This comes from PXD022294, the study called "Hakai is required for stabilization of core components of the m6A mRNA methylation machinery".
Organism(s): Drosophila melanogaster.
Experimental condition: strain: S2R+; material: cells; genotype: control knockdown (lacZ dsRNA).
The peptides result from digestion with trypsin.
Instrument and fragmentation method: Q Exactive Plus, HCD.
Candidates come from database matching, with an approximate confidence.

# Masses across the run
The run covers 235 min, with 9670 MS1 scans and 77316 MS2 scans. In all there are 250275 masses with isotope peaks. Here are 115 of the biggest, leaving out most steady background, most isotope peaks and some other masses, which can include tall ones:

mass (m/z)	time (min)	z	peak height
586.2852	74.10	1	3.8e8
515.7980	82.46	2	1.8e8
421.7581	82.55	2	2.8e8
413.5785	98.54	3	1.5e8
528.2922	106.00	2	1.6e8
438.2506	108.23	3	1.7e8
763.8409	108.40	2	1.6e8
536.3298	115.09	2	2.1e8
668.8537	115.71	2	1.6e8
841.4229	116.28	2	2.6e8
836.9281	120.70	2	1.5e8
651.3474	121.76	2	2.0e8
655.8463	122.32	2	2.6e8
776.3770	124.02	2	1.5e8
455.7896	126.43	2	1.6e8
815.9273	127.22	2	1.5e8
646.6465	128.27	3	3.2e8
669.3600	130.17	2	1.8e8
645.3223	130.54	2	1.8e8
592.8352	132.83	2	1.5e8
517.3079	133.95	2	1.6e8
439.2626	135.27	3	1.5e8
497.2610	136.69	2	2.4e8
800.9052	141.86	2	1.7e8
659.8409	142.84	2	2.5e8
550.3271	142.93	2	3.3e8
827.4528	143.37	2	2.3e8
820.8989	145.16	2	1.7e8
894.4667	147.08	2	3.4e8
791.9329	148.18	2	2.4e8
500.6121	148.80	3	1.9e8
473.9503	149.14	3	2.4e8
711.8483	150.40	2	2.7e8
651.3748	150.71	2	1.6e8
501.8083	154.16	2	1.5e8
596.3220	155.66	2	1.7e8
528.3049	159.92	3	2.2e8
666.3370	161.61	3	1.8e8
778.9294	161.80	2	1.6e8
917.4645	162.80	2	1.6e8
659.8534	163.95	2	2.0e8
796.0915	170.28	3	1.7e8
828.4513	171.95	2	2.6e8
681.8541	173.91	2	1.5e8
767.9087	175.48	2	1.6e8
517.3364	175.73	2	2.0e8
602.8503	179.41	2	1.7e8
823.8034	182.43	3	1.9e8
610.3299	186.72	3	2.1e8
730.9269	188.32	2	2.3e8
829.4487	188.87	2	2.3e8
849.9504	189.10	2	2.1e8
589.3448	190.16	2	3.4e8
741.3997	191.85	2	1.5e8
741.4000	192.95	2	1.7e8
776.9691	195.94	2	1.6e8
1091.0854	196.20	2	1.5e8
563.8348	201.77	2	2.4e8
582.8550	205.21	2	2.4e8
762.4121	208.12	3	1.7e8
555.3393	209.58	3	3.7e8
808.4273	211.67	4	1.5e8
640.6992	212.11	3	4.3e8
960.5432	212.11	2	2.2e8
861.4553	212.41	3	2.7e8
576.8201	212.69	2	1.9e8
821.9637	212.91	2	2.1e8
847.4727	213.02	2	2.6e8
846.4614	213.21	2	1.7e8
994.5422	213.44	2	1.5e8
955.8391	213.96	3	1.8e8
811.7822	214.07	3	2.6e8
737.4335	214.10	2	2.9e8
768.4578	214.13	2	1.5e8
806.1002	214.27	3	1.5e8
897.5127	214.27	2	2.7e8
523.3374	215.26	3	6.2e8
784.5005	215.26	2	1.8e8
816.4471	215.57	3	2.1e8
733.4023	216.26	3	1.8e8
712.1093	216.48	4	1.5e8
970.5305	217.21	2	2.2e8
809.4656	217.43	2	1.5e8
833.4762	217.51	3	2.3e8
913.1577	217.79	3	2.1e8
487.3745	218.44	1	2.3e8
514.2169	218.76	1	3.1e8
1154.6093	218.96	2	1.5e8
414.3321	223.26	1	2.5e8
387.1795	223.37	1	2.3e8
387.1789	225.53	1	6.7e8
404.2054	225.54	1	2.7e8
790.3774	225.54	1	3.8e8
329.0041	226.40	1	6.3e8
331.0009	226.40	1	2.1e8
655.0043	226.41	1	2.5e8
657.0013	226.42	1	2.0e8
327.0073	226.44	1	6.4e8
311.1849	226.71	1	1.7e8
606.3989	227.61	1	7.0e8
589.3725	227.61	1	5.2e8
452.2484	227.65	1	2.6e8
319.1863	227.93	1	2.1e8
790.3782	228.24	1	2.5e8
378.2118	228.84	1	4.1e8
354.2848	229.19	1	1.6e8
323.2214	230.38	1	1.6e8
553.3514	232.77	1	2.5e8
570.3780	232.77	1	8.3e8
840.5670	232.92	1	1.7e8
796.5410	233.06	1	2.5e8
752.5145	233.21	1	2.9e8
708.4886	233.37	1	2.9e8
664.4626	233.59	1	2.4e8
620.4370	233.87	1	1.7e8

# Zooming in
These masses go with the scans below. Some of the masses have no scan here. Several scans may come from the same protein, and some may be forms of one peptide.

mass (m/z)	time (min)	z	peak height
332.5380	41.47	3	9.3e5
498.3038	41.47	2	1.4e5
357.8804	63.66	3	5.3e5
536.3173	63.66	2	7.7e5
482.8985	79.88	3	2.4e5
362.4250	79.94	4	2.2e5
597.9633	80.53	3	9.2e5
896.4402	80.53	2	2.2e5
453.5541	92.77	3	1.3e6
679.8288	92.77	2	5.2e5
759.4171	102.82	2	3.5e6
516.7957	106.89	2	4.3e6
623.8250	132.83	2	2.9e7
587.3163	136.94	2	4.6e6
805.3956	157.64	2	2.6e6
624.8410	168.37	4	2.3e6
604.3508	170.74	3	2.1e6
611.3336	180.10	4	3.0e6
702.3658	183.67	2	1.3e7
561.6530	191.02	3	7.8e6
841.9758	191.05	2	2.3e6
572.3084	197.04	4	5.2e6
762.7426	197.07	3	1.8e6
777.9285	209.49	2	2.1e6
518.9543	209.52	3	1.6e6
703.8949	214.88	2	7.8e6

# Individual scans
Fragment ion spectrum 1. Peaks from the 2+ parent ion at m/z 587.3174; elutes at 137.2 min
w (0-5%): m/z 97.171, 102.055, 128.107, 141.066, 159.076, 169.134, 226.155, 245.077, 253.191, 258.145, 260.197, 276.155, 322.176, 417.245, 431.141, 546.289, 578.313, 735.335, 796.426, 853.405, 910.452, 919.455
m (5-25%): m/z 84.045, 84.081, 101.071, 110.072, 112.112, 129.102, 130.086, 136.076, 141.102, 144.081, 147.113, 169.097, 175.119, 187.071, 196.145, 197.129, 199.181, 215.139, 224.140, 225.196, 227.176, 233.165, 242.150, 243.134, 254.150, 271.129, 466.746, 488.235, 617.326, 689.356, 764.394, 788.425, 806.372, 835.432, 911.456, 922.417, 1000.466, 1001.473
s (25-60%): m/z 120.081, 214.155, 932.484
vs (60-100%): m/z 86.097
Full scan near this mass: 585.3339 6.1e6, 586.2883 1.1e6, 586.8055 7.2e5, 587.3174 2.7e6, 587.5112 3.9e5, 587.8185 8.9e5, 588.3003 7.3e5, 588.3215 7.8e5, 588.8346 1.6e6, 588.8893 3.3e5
Labelled peaks:
  175.119 y1
  417.245 y3
  546.289 y4
  617.326 y5
  764.394 y6
  835.432 y7
  932.484 y8
  466.746 y8++
  242.150 b2
  224.140 b2-H2O
  322.176 b3-NH3
  101.071 a1
  214.155 a2
  578.313 precursor-H2O++
  141.102 internal PA-CO
  169.097 internal PA
  215.139 internal EI-CO
  243.134 internal EI
  84.045 Imm-E-H2O
  86.097 Imm-L/I
  102.055 Imm-E
  120.081 Imm-F
Best candidate: QLPAFAEIER - 0.99

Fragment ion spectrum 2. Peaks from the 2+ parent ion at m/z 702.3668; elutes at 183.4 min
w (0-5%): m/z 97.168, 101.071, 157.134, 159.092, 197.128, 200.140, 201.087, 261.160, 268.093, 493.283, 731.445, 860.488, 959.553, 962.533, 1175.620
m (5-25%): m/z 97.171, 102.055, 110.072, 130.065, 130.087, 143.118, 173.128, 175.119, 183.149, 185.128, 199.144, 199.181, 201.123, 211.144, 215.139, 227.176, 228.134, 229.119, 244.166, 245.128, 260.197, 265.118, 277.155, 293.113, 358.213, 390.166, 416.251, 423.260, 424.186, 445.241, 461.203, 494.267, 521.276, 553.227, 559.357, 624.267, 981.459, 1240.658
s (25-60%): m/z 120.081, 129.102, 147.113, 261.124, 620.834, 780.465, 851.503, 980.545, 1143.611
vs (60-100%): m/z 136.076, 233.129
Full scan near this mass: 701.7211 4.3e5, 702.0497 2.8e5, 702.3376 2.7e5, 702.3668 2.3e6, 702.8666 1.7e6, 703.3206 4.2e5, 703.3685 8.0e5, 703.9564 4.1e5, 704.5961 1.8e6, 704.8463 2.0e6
Labelled peaks:
  147.113 y1
  260.197 y2
  423.260 y3
  780.465 y6
  851.503 y7
  980.545 y8
  1143.611 y9
  1240.658 y10
  620.834 y10++
  261.124 b2
  424.186 b3
  553.227 b4
  624.267 b5
  129.102 y1-H2O
  130.087 y1-NH3
  962.533 y8-H2O
  233.129 a2
  201.087 internal EA
  245.128 internal PF
  261.160 internal FI
  265.118 internal YE-CO
  277.155 internal IY
  293.113 internal YE
  358.213 internal PFI
  390.166 internal PYE
  461.203 internal PYEA
  521.276 internal PFIY
  102.055 Imm-E
  120.081 Imm-F
  136.076 Imm-Y
Best candidate: YPYEAPFIYLK - 0.99

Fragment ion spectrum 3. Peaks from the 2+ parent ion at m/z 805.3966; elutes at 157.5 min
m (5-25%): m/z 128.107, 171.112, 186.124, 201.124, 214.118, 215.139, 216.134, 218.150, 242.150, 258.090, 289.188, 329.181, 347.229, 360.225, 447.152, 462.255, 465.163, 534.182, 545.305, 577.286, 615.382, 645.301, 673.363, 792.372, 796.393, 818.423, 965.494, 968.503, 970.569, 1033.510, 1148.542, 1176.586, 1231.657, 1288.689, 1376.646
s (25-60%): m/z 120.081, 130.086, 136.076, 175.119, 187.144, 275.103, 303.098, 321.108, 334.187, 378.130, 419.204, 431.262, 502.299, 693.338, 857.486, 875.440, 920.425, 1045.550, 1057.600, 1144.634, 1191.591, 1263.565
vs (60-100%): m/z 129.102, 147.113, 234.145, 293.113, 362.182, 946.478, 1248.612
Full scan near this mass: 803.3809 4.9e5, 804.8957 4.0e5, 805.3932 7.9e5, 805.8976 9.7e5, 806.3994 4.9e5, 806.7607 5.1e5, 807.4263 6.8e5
Labelled peaks:
  147.113 y1
  234.145 y2
  347.229 y3
  462.255 y4
  577.286 y5
  818.423 y7
  965.494 y8
  1191.591 y10
  1248.612 y11
  693.338 y12++
  362.182 b3
  419.204 b4
  645.301 b6
  792.372 b7
  920.425 b8
  1033.510 b9
  1148.542 b10
  1263.565 b11
  1376.646 b12
  129.102 y1-H2O
  130.086 y1-NH3
  216.134 y2-H2O
  334.187 a3
  796.393 precursor-H2O++
  201.124 internal IS
  242.150 internal QL
  120.081 Imm-F
Best candidate: [Gln->pyro-Glu]-QIHGPEFQLDDISK - 0.99

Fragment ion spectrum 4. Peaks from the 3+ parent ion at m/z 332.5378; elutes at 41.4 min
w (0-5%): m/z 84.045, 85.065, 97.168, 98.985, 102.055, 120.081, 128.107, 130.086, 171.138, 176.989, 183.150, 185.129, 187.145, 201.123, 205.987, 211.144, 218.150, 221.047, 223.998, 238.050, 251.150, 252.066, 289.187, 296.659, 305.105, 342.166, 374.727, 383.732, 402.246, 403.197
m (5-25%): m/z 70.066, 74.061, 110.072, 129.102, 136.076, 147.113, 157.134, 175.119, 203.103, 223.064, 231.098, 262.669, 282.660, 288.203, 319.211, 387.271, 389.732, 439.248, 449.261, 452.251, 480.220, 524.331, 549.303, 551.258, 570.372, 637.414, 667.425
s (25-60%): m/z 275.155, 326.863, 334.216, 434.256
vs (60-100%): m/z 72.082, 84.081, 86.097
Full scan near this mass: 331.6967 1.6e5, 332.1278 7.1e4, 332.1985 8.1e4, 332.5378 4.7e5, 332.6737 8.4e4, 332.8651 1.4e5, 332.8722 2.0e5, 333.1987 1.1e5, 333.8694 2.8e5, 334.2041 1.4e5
Labelled peaks:
  175.119 y1
  288.203 y2
  387.271 y3
  524.331 y4
  262.669 y4++
  637.414 y5
  319.211 y5++
  383.732 y6++
  434.256 y7++
  374.727 y6-H2O++
  342.166 b3-NH3
  296.659 b5-NH3++
  402.246 b7-H2O++
  326.863 precursor-NH3+++
  203.103 internal TE-CO
  231.098 internal TE
  251.150 internal LH
  72.082 Imm-V
  74.061 Imm-T
  84.045 Imm-E-H2O
  84.081 Imm-K-NH3
  86.097 Imm-L/I
  102.055 Imm-E
  110.072 Imm-H
Best candidate: KTELHVLR - 0.99

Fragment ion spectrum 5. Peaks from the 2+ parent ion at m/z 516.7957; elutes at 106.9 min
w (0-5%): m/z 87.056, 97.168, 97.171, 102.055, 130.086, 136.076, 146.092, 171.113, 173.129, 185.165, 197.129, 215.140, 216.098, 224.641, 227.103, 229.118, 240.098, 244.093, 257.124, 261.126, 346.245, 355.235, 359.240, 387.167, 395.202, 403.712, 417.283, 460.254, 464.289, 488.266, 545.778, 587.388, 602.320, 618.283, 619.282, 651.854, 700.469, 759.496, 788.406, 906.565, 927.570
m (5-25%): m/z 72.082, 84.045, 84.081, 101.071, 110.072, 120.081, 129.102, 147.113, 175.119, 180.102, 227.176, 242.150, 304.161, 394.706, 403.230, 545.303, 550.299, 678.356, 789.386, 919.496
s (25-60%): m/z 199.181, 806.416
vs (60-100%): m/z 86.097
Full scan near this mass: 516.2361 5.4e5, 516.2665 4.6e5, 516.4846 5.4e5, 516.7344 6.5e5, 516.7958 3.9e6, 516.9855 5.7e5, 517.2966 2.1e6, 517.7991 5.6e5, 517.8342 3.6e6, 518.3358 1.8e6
Labelled peaks:
  175.119 y1
  304.161 y2
  403.230 y3
  550.299 y4
  678.356 y5
  806.416 y6
  403.712 y6++
  919.496 y7
  460.254 y7++
  227.176 b2
  355.235 b3
  788.406 y6-H2O
  789.386 y6-NH3
  394.706 y6-H2O++
  395.202 y6-NH3++
  199.181 a2
  229.118 internal VE
  242.150 internal LQ
  257.124 internal QQ
  72.082 Imm-V
  84.045 Imm-E-H2O
  86.097 Imm-L/I
  101.071 Imm-Q
  102.055 Imm-E
  120.081 Imm-F
Best candidate: LLQQFVER - 0.99

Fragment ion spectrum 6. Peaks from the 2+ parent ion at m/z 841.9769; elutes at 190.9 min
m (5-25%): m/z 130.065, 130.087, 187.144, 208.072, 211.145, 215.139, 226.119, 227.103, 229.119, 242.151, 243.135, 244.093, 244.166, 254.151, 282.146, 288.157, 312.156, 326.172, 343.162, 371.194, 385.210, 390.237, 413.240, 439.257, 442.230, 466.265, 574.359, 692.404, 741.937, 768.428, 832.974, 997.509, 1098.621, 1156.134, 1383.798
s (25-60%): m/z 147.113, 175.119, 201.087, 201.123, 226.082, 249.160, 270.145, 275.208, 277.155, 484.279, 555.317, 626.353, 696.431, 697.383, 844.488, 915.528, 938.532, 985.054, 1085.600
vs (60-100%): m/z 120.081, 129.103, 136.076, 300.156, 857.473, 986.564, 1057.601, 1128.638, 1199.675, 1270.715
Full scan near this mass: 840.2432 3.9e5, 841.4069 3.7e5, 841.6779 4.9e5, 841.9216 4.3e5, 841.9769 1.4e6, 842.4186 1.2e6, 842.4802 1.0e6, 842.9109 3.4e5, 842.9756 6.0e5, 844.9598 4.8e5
Labelled peaks:
  147.113 y1
  275.208 y2
  390.237 y3
  574.359 y5
  844.488 y8
  915.528 y9
  986.564 y10
  1057.601 y11
  1128.638 y12
  1199.675 y13
  1270.715 y14
  1383.798 y15
  692.404 y15++
  741.937 y16++
  201.087 b2
  300.156 b3
  413.240 b4
  484.279 b5
  555.317 b6
  626.353 b7
  697.383 b8
  768.428 b9
  129.103 y1-H2O
  130.087 y1-NH3
  282.146 b3-H2O
  466.265 b5-H2O
  832.974 precursor-H2O++
  201.123 internal LD-CO
  229.119 internal LD
  371.194 internal AALD
Best candidate: EAVLAAAAAAAQAALDKK - 0.98

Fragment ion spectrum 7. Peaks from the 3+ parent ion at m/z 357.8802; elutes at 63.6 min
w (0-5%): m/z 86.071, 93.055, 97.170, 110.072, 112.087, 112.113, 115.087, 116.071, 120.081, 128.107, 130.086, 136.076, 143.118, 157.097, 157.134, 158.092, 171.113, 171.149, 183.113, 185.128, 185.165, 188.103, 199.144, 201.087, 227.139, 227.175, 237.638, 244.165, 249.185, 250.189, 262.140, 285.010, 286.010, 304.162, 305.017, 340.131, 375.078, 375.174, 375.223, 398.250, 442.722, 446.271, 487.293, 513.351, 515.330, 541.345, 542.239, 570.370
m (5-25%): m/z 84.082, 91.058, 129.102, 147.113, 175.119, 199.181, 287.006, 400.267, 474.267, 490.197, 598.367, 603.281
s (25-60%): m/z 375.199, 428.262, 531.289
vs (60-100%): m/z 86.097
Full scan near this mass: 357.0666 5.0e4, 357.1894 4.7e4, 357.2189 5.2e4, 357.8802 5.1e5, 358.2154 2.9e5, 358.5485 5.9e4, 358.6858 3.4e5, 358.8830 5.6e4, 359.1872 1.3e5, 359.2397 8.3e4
Labelled peaks:
  175.119 y1
  304.162 y2
  375.199 y3
  188.103 y3++
  474.267 y4
  237.638 y4++
  531.289 y5
  428.262 b4
  541.345 b5
  598.367 b6
  158.092 y1-NH3
  400.267 a4
  513.351 a5
  570.370 a6
  129.102 internal GV-CO
  143.118 internal IG-CO
  157.097 internal GV
  157.134 internal AI-CO
  171.113 internal IG
  185.128 internal AI
  201.087 internal AE
  86.097 Imm-L/I
  112.087 Imm-R-NH3
Best candidate: RLSAIGVAER - 0.99

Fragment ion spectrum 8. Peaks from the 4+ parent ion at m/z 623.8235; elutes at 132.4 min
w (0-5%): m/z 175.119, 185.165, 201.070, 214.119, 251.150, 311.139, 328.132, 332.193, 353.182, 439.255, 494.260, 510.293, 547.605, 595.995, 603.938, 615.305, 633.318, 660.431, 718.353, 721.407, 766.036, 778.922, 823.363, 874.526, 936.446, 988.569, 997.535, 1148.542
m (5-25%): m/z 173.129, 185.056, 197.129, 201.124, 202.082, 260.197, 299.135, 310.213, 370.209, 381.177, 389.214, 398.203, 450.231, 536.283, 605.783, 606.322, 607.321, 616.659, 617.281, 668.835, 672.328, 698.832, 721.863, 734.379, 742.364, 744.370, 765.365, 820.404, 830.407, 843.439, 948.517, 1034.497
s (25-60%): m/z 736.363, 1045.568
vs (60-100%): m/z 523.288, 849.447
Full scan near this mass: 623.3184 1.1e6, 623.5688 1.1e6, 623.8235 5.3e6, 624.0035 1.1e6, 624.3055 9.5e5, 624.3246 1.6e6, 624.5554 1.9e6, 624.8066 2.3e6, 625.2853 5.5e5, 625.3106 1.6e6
Labelled peaks:
  175.119 y1
  450.231 y4
  606.322 y6
  734.379 y7
  672.328 b11++
  721.863 b12++
  820.404 b14-H2O++
  607.321 y6 isotope
Best candidate: HSYWQDRGTLVVQSVQGVSSTR selected as M+2 - 0.55 / something unlisted - 0.45

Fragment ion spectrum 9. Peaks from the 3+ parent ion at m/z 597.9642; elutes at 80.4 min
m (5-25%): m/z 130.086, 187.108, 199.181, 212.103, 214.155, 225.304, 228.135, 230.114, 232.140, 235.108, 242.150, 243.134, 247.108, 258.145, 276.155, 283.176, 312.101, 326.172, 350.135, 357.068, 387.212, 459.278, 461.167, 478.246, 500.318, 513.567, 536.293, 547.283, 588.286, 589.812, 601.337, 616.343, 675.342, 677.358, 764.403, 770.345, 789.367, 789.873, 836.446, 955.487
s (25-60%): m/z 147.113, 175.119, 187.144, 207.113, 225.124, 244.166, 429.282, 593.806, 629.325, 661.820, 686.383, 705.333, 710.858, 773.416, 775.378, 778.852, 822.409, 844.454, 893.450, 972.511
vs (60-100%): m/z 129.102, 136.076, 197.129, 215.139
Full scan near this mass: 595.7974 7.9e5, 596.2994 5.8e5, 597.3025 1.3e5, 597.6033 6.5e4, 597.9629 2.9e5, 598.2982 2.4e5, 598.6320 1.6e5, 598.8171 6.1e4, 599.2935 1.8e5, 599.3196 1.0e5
Labelled peaks:
  147.113 y1
  429.282 y4
  500.318 y5
  686.383 y7
  773.416 y8
  387.212 y8++
  844.454 y9
  972.511 y10
  536.293 y11++
  593.806 y12++
  629.325 y13++
  710.858 y14++
  775.378 y15++
  243.134 b2
  129.102 y1-H2O
  130.086 y1-NH3
  242.150 y5-NH3++
  955.487 y10-NH3
  478.246 y10-NH3++
  225.124 b2-H2O
  215.139 a2
  207.113 internal YA-CO
  228.135 internal VQ
  235.108 internal YA
  283.176 internal PGK
  350.135 internal YAD
  136.076 Imm-Y
Best candidate: ELEYADVQASGEAPGKK - 0.99

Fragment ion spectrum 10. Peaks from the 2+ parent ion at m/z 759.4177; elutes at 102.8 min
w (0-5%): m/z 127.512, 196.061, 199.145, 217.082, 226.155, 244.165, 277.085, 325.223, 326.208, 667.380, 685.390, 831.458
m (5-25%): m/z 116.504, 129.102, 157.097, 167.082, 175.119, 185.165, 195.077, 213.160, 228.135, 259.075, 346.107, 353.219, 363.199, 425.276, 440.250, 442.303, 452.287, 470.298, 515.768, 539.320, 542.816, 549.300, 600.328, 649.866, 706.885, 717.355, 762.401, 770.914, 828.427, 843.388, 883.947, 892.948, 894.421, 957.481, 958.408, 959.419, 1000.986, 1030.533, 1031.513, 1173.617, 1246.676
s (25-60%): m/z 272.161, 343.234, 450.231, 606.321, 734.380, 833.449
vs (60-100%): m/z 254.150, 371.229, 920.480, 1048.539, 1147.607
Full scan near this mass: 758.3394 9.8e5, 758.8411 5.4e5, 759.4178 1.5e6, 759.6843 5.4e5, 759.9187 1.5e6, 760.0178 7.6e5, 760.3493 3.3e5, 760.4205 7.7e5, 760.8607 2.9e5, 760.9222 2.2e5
Labelled peaks:
  175.119 y1
  363.199 y3
  450.231 y4
  549.300 y5
  606.321 y6
  734.380 y7
  833.449 y8
  920.480 y9
  1048.539 y10
  1147.607 y11
  1246.676 y12
  272.161 b3
  371.229 b4
  470.298 b5
  685.390 b7
  717.355 y7-NH3
  1030.533 y10-H2O
  1031.513 y10-NH3
  515.768 y10-H2O++
  254.150 b3-H2O
  353.219 b4-H2O
  452.287 b5-H2O
  667.380 b7-H2O
  244.165 a3
  343.234 a4
  442.303 a5
  129.102 internal GV-CO
  157.097 internal GV
  185.165 internal LV-CO
  199.145 internal VV
  213.160 internal LV
  228.135 internal VQ
Best candidate: GTLVVQSVQGVSSTR - 0.99

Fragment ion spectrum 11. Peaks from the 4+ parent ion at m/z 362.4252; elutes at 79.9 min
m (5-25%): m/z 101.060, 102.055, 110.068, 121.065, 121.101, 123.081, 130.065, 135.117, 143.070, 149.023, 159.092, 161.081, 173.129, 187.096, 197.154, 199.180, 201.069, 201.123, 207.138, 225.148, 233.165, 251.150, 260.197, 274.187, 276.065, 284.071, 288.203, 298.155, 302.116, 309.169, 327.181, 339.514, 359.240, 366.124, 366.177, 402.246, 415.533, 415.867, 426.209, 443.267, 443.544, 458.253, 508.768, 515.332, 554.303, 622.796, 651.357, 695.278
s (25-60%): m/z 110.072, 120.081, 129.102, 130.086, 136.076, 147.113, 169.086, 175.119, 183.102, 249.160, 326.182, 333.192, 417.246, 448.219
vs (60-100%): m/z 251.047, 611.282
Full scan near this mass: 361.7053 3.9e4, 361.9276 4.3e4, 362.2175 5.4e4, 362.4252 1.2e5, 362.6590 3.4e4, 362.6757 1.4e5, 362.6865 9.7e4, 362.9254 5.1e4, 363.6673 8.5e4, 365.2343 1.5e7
Labelled peaks:
  175.119 y1
  288.203 y2
  417.246 y3
  554.303 y4
  651.357 y5
  326.182 y5++
  508.768 y8++
  339.514 y8+++
  622.796 y9++
  415.533 y9+++
  366.177 internal HDI
  102.055 Imm-E
  110.072 Imm-H
  415.867 y9+++ isotope
Best candidate: TTC[Nethylmaleimide]HDIPHELR - 0.99

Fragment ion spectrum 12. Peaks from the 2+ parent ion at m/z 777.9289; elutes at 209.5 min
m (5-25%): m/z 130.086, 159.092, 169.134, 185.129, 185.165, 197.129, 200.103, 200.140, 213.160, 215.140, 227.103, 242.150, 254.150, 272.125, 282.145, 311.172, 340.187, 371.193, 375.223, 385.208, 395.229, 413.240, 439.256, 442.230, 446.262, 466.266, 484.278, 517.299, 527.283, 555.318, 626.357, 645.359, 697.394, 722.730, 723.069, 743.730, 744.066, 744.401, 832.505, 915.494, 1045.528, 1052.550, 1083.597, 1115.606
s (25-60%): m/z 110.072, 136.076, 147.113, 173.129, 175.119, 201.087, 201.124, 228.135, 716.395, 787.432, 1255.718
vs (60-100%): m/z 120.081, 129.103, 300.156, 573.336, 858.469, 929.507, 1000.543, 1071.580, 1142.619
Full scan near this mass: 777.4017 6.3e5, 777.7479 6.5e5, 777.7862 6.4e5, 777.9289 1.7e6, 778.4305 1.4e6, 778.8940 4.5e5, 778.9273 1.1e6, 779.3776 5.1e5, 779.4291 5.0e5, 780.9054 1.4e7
Compared with scan 6, this peptide measures about 128.10 Da lighter. Shared peaks include that scan's b2, b3, b4, b5, b6, b7, b8 and y1. Moved by the same mass: that scan's y5 to 446.262 (y4 here), y8 to 716.395 (y7 here), y9 to 787.432 (y8 here), y10 to 858.469 (y9 here), y11 to 929.507 (y10 here).
Labelled peaks:
  147.113 y1
  375.223 y3
  446.262 y4
  517.299 y5
  645.359 y6
  716.395 y7
  787.432 y8
  858.469 y9
  929.507 y10
  1000.543 y11
  1071.580 y12
  1142.619 y13
  201.087 b2
  300.156 b3
  413.240 b4
  484.278 b5
  555.318 b6
  626.357 b7
  697.394 b8
  129.103 y1-H2O
  130.086 y1-NH3
  282.145 b3-H2O
  395.229 b4-H2O
  466.266 b5-H2O
  185.129 internal LA
  185.165 internal VL-CO
  200.103 internal AQ
  213.160 internal VL
  371.193 internal AALD
Best candidate: EAVLAAAAAAAQAALDK - 0.99

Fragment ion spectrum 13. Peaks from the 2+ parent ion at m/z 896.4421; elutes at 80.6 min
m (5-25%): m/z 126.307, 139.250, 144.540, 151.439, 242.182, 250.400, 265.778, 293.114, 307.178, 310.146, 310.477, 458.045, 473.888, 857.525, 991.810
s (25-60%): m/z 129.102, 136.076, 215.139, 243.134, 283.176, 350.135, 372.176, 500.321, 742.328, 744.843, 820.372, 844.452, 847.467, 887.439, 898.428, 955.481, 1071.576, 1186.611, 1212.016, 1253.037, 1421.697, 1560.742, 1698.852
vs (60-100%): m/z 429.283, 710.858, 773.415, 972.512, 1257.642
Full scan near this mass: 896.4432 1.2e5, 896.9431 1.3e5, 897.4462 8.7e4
The same neutral mass as scan 9, in a different charge state and at about the same time. Recurring here: scan 9's b2, y4, y5, y8, y9, y10 and y14++.
Labelled peaks:
  429.283 y4
  500.321 y5
  773.415 y8
  844.452 y9
  972.512 y10
  1071.576 y11
  1186.611 y12
  1257.642 y13
  710.858 y14++
  243.134 b2
  372.176 b3
  820.372 b7
  129.102 y1-H2O
  955.481 y10-NH3
  215.139 a2
  887.439 precursor-H2O++
  283.176 internal PGK
  293.114 internal EY
  350.135 internal YAD
  136.076 Imm-Y
Best candidate: ELEYADVQASGEAPGKK - 0.99

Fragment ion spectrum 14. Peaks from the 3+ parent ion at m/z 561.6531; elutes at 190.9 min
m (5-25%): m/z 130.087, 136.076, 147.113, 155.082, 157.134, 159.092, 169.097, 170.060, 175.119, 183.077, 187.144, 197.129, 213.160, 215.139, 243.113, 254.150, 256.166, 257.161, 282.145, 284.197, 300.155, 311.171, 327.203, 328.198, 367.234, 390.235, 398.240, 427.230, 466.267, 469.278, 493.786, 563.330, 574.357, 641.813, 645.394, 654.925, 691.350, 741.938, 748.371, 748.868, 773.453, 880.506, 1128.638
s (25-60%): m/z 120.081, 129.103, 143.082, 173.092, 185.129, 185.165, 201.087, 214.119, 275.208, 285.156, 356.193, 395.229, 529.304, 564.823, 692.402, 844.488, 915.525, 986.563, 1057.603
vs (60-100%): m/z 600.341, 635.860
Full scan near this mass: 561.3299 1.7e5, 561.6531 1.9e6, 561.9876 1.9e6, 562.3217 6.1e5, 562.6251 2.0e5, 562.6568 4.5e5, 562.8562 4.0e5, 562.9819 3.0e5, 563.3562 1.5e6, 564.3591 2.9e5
Same neutral mass as scan 6, in a different charge state and at about the same time. The peaks in common include scan 6's y5, y8, y9, y10, y11, y12, y15++ and y16++.
Labelled peaks:
  147.113 y1
  275.208 y2
  390.235 y3
  574.357 y5
  645.394 y6
  773.453 y7
  844.488 y8
  915.525 y9
  986.563 y10
  493.786 y10++
  1057.603 y11
  529.304 y11++
  1128.638 y12
  564.823 y12++
  600.341 y13++
  635.860 y14++
  692.402 y15++
  741.938 y16++
  201.087 b2
  300.155 b3
  129.103 y1-H2O
  130.087 y1-NH3
  183.077 b2-H2O
  282.145 b3-H2O
  395.229 b4-H2O
  466.267 b5-H2O
  173.092 a2
  143.082 internal AA
  157.134 internal LA-CO
  185.129 internal LA
  185.165 internal VL-CO
  213.160 internal VL
  214.119 internal AAA
  256.166 internal LAA
  284.197 internal AVL
  285.156 internal AAAA
  327.203 internal LAAA
Best candidate: EAVLAAAAAAAQAALDKK - 0.99

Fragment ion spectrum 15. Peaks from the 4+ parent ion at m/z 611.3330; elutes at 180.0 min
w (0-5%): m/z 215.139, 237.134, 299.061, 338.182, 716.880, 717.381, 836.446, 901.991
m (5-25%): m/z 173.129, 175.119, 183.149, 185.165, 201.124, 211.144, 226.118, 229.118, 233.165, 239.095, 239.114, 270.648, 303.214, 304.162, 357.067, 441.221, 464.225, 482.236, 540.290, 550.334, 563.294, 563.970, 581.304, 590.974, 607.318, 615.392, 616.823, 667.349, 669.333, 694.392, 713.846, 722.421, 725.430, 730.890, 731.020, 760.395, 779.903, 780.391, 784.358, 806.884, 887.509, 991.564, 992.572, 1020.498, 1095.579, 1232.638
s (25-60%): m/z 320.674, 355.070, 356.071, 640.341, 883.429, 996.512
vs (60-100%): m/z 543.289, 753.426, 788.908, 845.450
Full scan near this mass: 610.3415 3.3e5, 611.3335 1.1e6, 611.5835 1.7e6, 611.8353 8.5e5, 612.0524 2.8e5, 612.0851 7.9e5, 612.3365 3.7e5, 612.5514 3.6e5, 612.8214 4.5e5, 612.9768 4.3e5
Labelled peaks:
  175.119 y1
  304.162 y2
  441.221 y3
  540.290 y4
  270.648 y4++
  669.333 y5
  784.358 y6
  883.429 y7
  996.512 y8
  1095.579 y9
  1232.638 y10
  616.823 y10++
  667.349 y11++
  716.880 y12++
  760.395 y13++
  788.908 y14++
  845.450 y15++
  563.970 y15+++
  901.991 y16++
  543.289 b5
  640.341 b6
  320.674 b6++
  753.426 b7
  779.903 y14-H2O++
  780.391 y14-NH3++
  836.446 y15-H2O++
  725.430 a7
  173.129 internal VT-CO
  183.149 internal PL-CO
  201.124 internal VT
  211.144 internal PL
  229.118 internal EV
  237.134 internal HV
  239.114 internal TH
  338.182 internal VTH
  717.381 y12++ isotope
Best candidate: RLASDPLLGSVTHVIVDEVHER - 0.99

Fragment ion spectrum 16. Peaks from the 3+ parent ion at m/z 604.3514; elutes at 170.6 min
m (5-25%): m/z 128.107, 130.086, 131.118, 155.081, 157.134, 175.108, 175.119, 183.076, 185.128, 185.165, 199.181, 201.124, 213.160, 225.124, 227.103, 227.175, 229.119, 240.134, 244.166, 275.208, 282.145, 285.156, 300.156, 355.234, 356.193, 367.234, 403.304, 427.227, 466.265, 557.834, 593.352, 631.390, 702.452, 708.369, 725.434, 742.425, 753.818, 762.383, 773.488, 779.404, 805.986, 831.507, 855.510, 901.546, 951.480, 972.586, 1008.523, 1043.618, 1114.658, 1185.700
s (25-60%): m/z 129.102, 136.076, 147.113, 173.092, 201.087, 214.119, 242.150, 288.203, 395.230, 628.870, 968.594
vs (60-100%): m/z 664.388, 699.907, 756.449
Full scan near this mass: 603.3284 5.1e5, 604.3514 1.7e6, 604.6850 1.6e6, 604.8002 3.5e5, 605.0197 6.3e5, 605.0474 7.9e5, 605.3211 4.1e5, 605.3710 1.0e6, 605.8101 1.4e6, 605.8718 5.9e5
Compared with scan 6, this peptide measures about 128.09 Da heavier. The peaks in common include that scan's b2, b3, y1 and y2. Moved by the same mass: scan 6's y5 to 702.452 (y6 here), y8 to 972.586 (y9 here), y9 to 1043.618 (y10 here), y10 to 1114.658 (y11 here), y11 to 1185.700 (y12 here).
Labelled peaks:
  147.113 y1
  275.208 y2
  403.304 y3
  702.452 y6
  773.488 y7
  901.546 y8
  972.586 y9
  1043.618 y10
  1114.658 y11
  557.834 y11++
  1185.700 y12
  593.352 y12++
  628.870 y13++
  664.388 y14++
  699.907 y15++
  756.449 y16++
  805.986 y17++
  201.087 b2
  300.156 b3
  129.102 y1-H2O
  130.086 y1-NH3
  183.076 b2-H2O
  282.145 b3-H2O
  395.230 b4-H2O
  466.265 b5-H2O
  173.092 a2
  157.134 internal LA-CO
  185.128 internal LA
  185.165 internal VL-CO
  201.124 internal LD-CO
  213.160 internal VL
  214.119 internal AAA
  229.119 internal LD
  285.156 internal AAAA
  355.234 internal AVLA
Best candidate: EAVLAAAAAAAQAALDKKK - 0.99

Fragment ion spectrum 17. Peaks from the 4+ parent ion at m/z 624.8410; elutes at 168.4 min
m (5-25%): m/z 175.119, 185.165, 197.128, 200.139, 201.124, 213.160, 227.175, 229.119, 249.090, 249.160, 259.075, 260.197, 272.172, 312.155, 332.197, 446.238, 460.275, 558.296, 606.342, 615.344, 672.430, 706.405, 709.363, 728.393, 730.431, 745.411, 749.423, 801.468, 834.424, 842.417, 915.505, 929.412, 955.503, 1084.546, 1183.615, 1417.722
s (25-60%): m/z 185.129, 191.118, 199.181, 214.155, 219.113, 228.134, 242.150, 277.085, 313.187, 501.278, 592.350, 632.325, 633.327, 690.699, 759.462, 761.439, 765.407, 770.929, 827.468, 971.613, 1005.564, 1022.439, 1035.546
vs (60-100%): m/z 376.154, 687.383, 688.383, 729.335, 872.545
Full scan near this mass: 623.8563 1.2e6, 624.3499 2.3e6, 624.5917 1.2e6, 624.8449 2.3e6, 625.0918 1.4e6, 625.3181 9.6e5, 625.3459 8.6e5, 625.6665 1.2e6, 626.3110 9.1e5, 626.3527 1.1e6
Labelled peaks:
  175.119 y1
  272.172 y2
  501.278 y4
  729.335 y5
  842.417 y6
  955.503 y7
  1084.546 y8
  1183.615 y9
  1417.722 y11
  709.363 y11++
  1035.546 y17++
  690.699 y17+++
  728.393 y18+++
  185.129 b2
  313.187 b3
  706.405 b13++
  770.929 b14++
  827.468 b15++
Best candidate: ALQLPAKENLPHVEIIC[Nethylmaleimide]TQPR selected as M+1 - 0.99

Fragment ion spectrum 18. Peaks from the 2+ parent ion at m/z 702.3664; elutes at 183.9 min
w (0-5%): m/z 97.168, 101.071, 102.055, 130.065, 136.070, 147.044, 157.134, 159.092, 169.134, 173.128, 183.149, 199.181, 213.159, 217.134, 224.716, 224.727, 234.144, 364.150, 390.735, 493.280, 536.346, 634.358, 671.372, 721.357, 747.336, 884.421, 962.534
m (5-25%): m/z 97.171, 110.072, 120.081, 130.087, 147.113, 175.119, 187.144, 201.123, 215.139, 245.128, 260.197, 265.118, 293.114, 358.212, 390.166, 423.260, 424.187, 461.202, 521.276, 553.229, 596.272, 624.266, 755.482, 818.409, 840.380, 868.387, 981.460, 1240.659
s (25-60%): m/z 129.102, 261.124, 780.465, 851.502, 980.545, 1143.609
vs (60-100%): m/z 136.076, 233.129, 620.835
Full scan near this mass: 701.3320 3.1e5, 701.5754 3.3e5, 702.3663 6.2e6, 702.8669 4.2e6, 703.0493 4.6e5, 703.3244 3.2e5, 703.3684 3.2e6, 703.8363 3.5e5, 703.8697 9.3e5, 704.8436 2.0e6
The same precursor as scan 2 and at about the same time. Shared peaks include that scan's y2, y3, y6, y7, y8, y9, y10 and y10++.
Labelled peaks:
  147.113 y1
  260.197 y2
  423.260 y3
  536.346 y4
  780.465 y6
  390.735 y6++
  851.502 y7
  980.545 y8
  1143.609 y9
  1240.659 y10
  620.835 y10++
  261.124 b2
  424.187 b3
  553.229 b4
  624.266 b5
  868.387 b7
  129.102 y1-H2O
  130.087 y1-NH3
  962.534 y8-H2O
  233.129 a2
  596.272 a5
  217.134 internal PF-CO
  245.128 internal PF
  265.118 internal YE-CO
  293.114 internal YE
  358.212 internal PFI
  364.150 internal YEA
  390.166 internal PYE
  461.202 internal PYEA
  521.276 internal PFIY
  634.358 internal PFIYL
  102.055 Imm-E
  120.081 Imm-F
  136.076 Imm-Y
Best candidate: YPYEAPFIYLK - 0.99

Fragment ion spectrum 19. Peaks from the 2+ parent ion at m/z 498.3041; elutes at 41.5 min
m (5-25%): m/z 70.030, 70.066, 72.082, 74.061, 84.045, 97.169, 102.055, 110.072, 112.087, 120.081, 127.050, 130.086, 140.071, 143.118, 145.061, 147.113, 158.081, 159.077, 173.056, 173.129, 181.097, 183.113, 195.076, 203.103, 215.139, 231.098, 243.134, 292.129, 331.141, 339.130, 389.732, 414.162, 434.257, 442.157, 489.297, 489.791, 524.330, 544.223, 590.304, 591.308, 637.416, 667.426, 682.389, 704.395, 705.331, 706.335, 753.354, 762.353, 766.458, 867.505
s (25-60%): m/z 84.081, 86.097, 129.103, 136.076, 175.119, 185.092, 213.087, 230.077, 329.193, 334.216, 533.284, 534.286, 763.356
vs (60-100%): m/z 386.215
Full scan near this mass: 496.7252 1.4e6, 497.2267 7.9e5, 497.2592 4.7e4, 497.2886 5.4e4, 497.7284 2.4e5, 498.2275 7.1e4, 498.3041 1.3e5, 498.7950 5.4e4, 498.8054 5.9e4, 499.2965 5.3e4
The same neutral mass as scan 4, at another charge and at about the same time. Recurring here: scan 4's y1, y4, y5 and y7++.
Labelled peaks:
  175.119 y1
  524.330 y4
  637.416 y5
  766.458 y6
  867.505 y7
  434.257 y7++
  489.297 precursor-H2O++
  489.791 precursor-NH3++
  72.082 Imm-V
  74.061 Imm-T
  84.045 Imm-E-H2O
  84.081 Imm-K-NH3
  86.097 Imm-L/I
  102.055 Imm-E
  110.072 Imm-H
  112.087 Imm-R-NH3
Best candidate: KTELHVLR - 0.99

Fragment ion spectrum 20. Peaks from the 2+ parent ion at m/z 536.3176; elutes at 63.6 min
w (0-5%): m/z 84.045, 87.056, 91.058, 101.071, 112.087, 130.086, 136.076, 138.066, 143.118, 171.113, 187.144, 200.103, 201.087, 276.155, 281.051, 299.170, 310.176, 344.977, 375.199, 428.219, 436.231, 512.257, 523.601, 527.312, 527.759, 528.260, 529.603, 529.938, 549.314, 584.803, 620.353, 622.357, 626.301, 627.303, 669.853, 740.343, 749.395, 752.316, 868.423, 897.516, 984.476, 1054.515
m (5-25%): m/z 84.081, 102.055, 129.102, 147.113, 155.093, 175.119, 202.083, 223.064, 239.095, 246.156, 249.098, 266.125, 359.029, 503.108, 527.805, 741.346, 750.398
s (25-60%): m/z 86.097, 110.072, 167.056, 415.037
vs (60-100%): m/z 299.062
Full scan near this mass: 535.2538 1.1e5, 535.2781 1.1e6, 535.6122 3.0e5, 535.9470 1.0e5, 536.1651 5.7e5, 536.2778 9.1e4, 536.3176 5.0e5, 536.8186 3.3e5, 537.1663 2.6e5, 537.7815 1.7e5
Labelled peaks:
  175.119 y1
  375.199 y3
  897.516 b9
  527.312 precursor-H2O++
  527.805 precursor-NH3++
  84.045 Imm-E-H2O
  86.097 Imm-L/I
  102.055 Imm-E
  112.087 Imm-R-NH3
Best candidate: RLSAIGVAER - 0.60 / something unlisted - 0.40

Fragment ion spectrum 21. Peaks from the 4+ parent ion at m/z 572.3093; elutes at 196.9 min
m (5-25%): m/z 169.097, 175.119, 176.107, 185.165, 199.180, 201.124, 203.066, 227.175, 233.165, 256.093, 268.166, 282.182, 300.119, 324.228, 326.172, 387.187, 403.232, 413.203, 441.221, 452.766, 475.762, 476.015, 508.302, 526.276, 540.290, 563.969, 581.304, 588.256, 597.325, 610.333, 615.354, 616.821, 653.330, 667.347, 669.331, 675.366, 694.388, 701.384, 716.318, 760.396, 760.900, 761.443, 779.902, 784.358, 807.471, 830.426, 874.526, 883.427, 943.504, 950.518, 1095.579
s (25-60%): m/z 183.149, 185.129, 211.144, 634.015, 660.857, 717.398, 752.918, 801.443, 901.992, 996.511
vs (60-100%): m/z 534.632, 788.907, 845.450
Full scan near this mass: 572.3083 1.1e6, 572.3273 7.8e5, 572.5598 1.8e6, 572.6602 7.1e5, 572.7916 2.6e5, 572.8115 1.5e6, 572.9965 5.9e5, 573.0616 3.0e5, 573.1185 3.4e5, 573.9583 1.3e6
Relative to scan 15, this peptide measures about 156.09 Da lighter. Shared peaks include that scan's y9, y10++, y11++, y13++, y14++, y15++, y15+++ and y16++. Shifted by that mass: scan 15's b5 to 387.187 (b4 here), b7 to 597.325 (b6 here).
Labelled peaks:
  175.119 y1
  441.221 y3
  540.290 y4
  669.331 y5
  784.358 y6
  883.427 y7
  996.511 y8
  1095.579 y9
  616.821 y10++
  667.347 y11++
  760.396 y13++
  788.907 y14++
  526.276 y14+++
  845.450 y15++
  563.969 y15+++
  901.992 y16++
  950.518 y17++
  634.015 y17+++
  185.129 b2
  387.187 b4
  597.325 b6
  779.902 y14-H2O++
  183.149 internal PL-CO
  199.180 internal LL-CO
  201.124 internal VT
  203.066 internal SD
  211.144 internal PL
  227.175 internal LL
  300.119 internal SDP
  324.228 internal PLL
  326.172 internal DPL
  413.203 internal SDPL
  760.900 y13++ isotope
Best candidate: LASDPLLGSVTHVIVDEVHER - 0.99

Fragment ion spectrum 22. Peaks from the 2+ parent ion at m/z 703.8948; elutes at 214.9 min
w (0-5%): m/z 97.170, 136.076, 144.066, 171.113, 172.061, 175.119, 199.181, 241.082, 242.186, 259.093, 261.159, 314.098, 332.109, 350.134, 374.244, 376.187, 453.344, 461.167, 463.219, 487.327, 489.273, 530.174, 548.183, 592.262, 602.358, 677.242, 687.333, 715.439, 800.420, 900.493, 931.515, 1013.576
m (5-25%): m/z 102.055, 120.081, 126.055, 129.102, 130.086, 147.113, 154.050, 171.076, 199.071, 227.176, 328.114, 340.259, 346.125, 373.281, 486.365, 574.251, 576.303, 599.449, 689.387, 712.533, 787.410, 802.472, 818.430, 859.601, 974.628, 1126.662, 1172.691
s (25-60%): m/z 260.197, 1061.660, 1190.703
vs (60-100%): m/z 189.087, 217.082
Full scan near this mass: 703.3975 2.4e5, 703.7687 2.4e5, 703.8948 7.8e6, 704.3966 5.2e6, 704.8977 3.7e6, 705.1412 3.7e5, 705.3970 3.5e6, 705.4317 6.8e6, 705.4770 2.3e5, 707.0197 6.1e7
Labelled peaks:
  147.113 y1
  260.197 y2
  373.281 y3
  486.365 y4
  599.449 y5
  712.533 y6
  859.601 y7
  974.628 y8
  1061.660 y9
  1190.703 y10
  217.082 b2
  346.125 b3
  548.183 b5
  129.102 y1-H2O
  130.086 y1-NH3
  242.186 y2-H2O
  1172.691 y10-H2O
  199.071 b2-H2O
  328.114 b3-H2O
  530.174 b5-H2O
  677.242 b6-H2O
  189.087 a2
  199.181 internal LL-CO
  227.176 internal LL
  241.082 internal EE-H2O
  259.093 internal EE
  261.159 internal FL
  314.098 internal ESD-H2O
  332.109 internal ESD
  340.259 internal LLL
  350.134 internal SDF
  374.244 internal FLL
  376.187 internal DFL
  453.344 internal LLLI
  463.219 internal SDFL
  487.327 internal FLLL
  489.273 internal DFLL
  102.055 Imm-E
  120.081 Imm-F
Best candidate: SEESDFLLLILK - 0.99

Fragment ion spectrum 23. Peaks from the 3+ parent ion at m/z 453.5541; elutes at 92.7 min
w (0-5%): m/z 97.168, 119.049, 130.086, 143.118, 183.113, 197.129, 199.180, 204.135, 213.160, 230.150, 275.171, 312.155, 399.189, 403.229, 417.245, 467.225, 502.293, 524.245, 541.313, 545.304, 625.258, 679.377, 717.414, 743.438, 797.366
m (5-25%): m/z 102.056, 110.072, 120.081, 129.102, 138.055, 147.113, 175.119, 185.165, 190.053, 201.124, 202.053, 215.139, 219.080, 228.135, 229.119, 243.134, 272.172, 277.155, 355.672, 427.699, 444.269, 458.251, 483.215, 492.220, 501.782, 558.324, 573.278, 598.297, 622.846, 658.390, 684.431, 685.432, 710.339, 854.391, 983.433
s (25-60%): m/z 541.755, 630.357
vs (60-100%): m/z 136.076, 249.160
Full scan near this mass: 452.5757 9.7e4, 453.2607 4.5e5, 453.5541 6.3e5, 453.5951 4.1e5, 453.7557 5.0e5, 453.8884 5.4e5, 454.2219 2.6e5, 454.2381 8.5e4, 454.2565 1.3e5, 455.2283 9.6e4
Labelled peaks:
  175.119 y1
  272.172 y2
  458.251 y3
  573.278 y4
  710.339 y5
  355.672 y5++
  797.366 y6
  399.189 y6++
  854.391 y7
  427.699 y7++
  983.433 y8
  492.220 y8++
  541.755 y9++
  598.297 y10++
  277.155 b2
  483.215 y8-H2O++
  249.160 a2
  185.165 internal IV-CO
  201.124 internal VE-CO
  213.160 internal IV
  229.119 internal VE
  102.056 Imm-E
  110.072 Imm-H
  136.076 Imm-Y
Best candidate: YIVEGSHDWPR - 0.99

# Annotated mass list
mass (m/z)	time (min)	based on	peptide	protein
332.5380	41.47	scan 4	KTELHVLR	Putative ATP-dependent RNA helicase DHX57 (Q9VZ55)
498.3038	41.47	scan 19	KTELHVLR	Putative ATP-dependent RNA helicase DHX57 (Q9VZ55)
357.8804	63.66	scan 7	RLSAIGVAER	Putative ATP-dependent RNA helicase DHX57 (Q9VZ55)
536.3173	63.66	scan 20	RLSAIGVAER (uncertain)	Putative ATP-dependent RNA helicase DHX57 (Q9VZ55), if the peptide is right
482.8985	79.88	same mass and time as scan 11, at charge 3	TTC[Nethylmaleimide]HDIPHELR	Putative ATP-dependent RNA helicase DHX57 (Q9VZ55)
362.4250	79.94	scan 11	TTC[Nethylmaleimide]HDIPHELR	Putative ATP-dependent RNA helicase DHX57 (Q9VZ55)
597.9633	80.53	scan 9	ELEYADVQASGEAPGKK	Putative ATP-dependent RNA helicase DHX57 (Q9VZ55)
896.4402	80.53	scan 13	ELEYADVQASGEAPGKK	Putative ATP-dependent RNA helicase DHX57 (Q9VZ55)
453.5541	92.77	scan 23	YIVEGSHDWPR	Putative ATP-dependent RNA helicase DHX57 (Q9VZ55)
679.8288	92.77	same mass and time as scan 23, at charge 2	YIVEGSHDWPR	Putative ATP-dependent RNA helicase DHX57 (Q9VZ55)
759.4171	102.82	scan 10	GTLVVQSVQGVSSTR	Putative ATP-dependent RNA helicase DHX57 (Q9VZ55)
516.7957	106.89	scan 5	LLQQFVER	Putative ATP-dependent RNA helicase DHX57 (Q9VZ55)
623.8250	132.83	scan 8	HSYWQDRGTLVVQSVQGVSSTR selected as M+2 (uncertain)	Putative ATP-dependent RNA helicase DHX57 (Q9VZ55), if the peptide is right
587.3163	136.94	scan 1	QLPAFAEIER	Putative ATP-dependent RNA helicase DHX57 (Q9VZ55)
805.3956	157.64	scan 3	[Gln->pyro-Glu]-QIHGPEFQLDDISK	Putative ATP-dependent RNA helicase DHX57 (Q9VZ55)
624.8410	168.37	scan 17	ALQLPAKENLPHVEIIC[Nethylmaleimide]TQPR selected as M+1	Putative ATP-dependent RNA helicase DHX57 (Q9VZ55)
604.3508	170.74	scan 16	EAVLAAAAAAAQAALDKKK	Putative ATP-dependent RNA helicase DHX57 (Q9VZ55)
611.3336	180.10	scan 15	RLASDPLLGSVTHVIVDEVHER	Putative ATP-dependent RNA helicase DHX57 (Q9VZ55)
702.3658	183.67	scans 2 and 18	YPYEAPFIYLK	Putative ATP-dependent RNA helicase DHX57 (Q9VZ55)
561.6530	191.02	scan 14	EAVLAAAAAAAQAALDKK	Putative ATP-dependent RNA helicase DHX57 (Q9VZ55)
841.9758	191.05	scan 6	EAVLAAAAAAAQAALDKK	Putative ATP-dependent RNA helicase DHX57 (Q9VZ55)
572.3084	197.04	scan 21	LASDPLLGSVTHVIVDEVHER	Putative ATP-dependent RNA helicase DHX57 (Q9VZ55)
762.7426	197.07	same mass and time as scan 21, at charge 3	LASDPLLGSVTHVIVDEVHER	Putative ATP-dependent RNA helicase DHX57 (Q9VZ55)
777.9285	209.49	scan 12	EAVLAAAAAAAQAALDK	Putative ATP-dependent RNA helicase DHX57 (Q9VZ55)
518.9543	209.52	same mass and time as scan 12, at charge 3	EAVLAAAAAAAQAALDK	Putative ATP-dependent RNA helicase DHX57 (Q9VZ55)
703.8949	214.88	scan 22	SEESDFLLLILK	Putative ATP-dependent RNA helicase DHX57 (Q9VZ55)

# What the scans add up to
- Scans 1, 2, 3, 4, 5, 6, 7, 9, 10, 11, 12, 13, 14, 15, 16, 17, 18, 19, 21, 22 and 23: 17 peptides of Putative ATP-dependent RNA helicase DHX57 (Dmel\CG1582, Q9VZ55). These scans cover residues 40-47, 62-75, 95-109, 227-245, 307-328, 430-437, 452-461, 498-528, 568-601, 680-696 and 741-751 of its 1288 residues. Scans 8 and 20 may belong here too.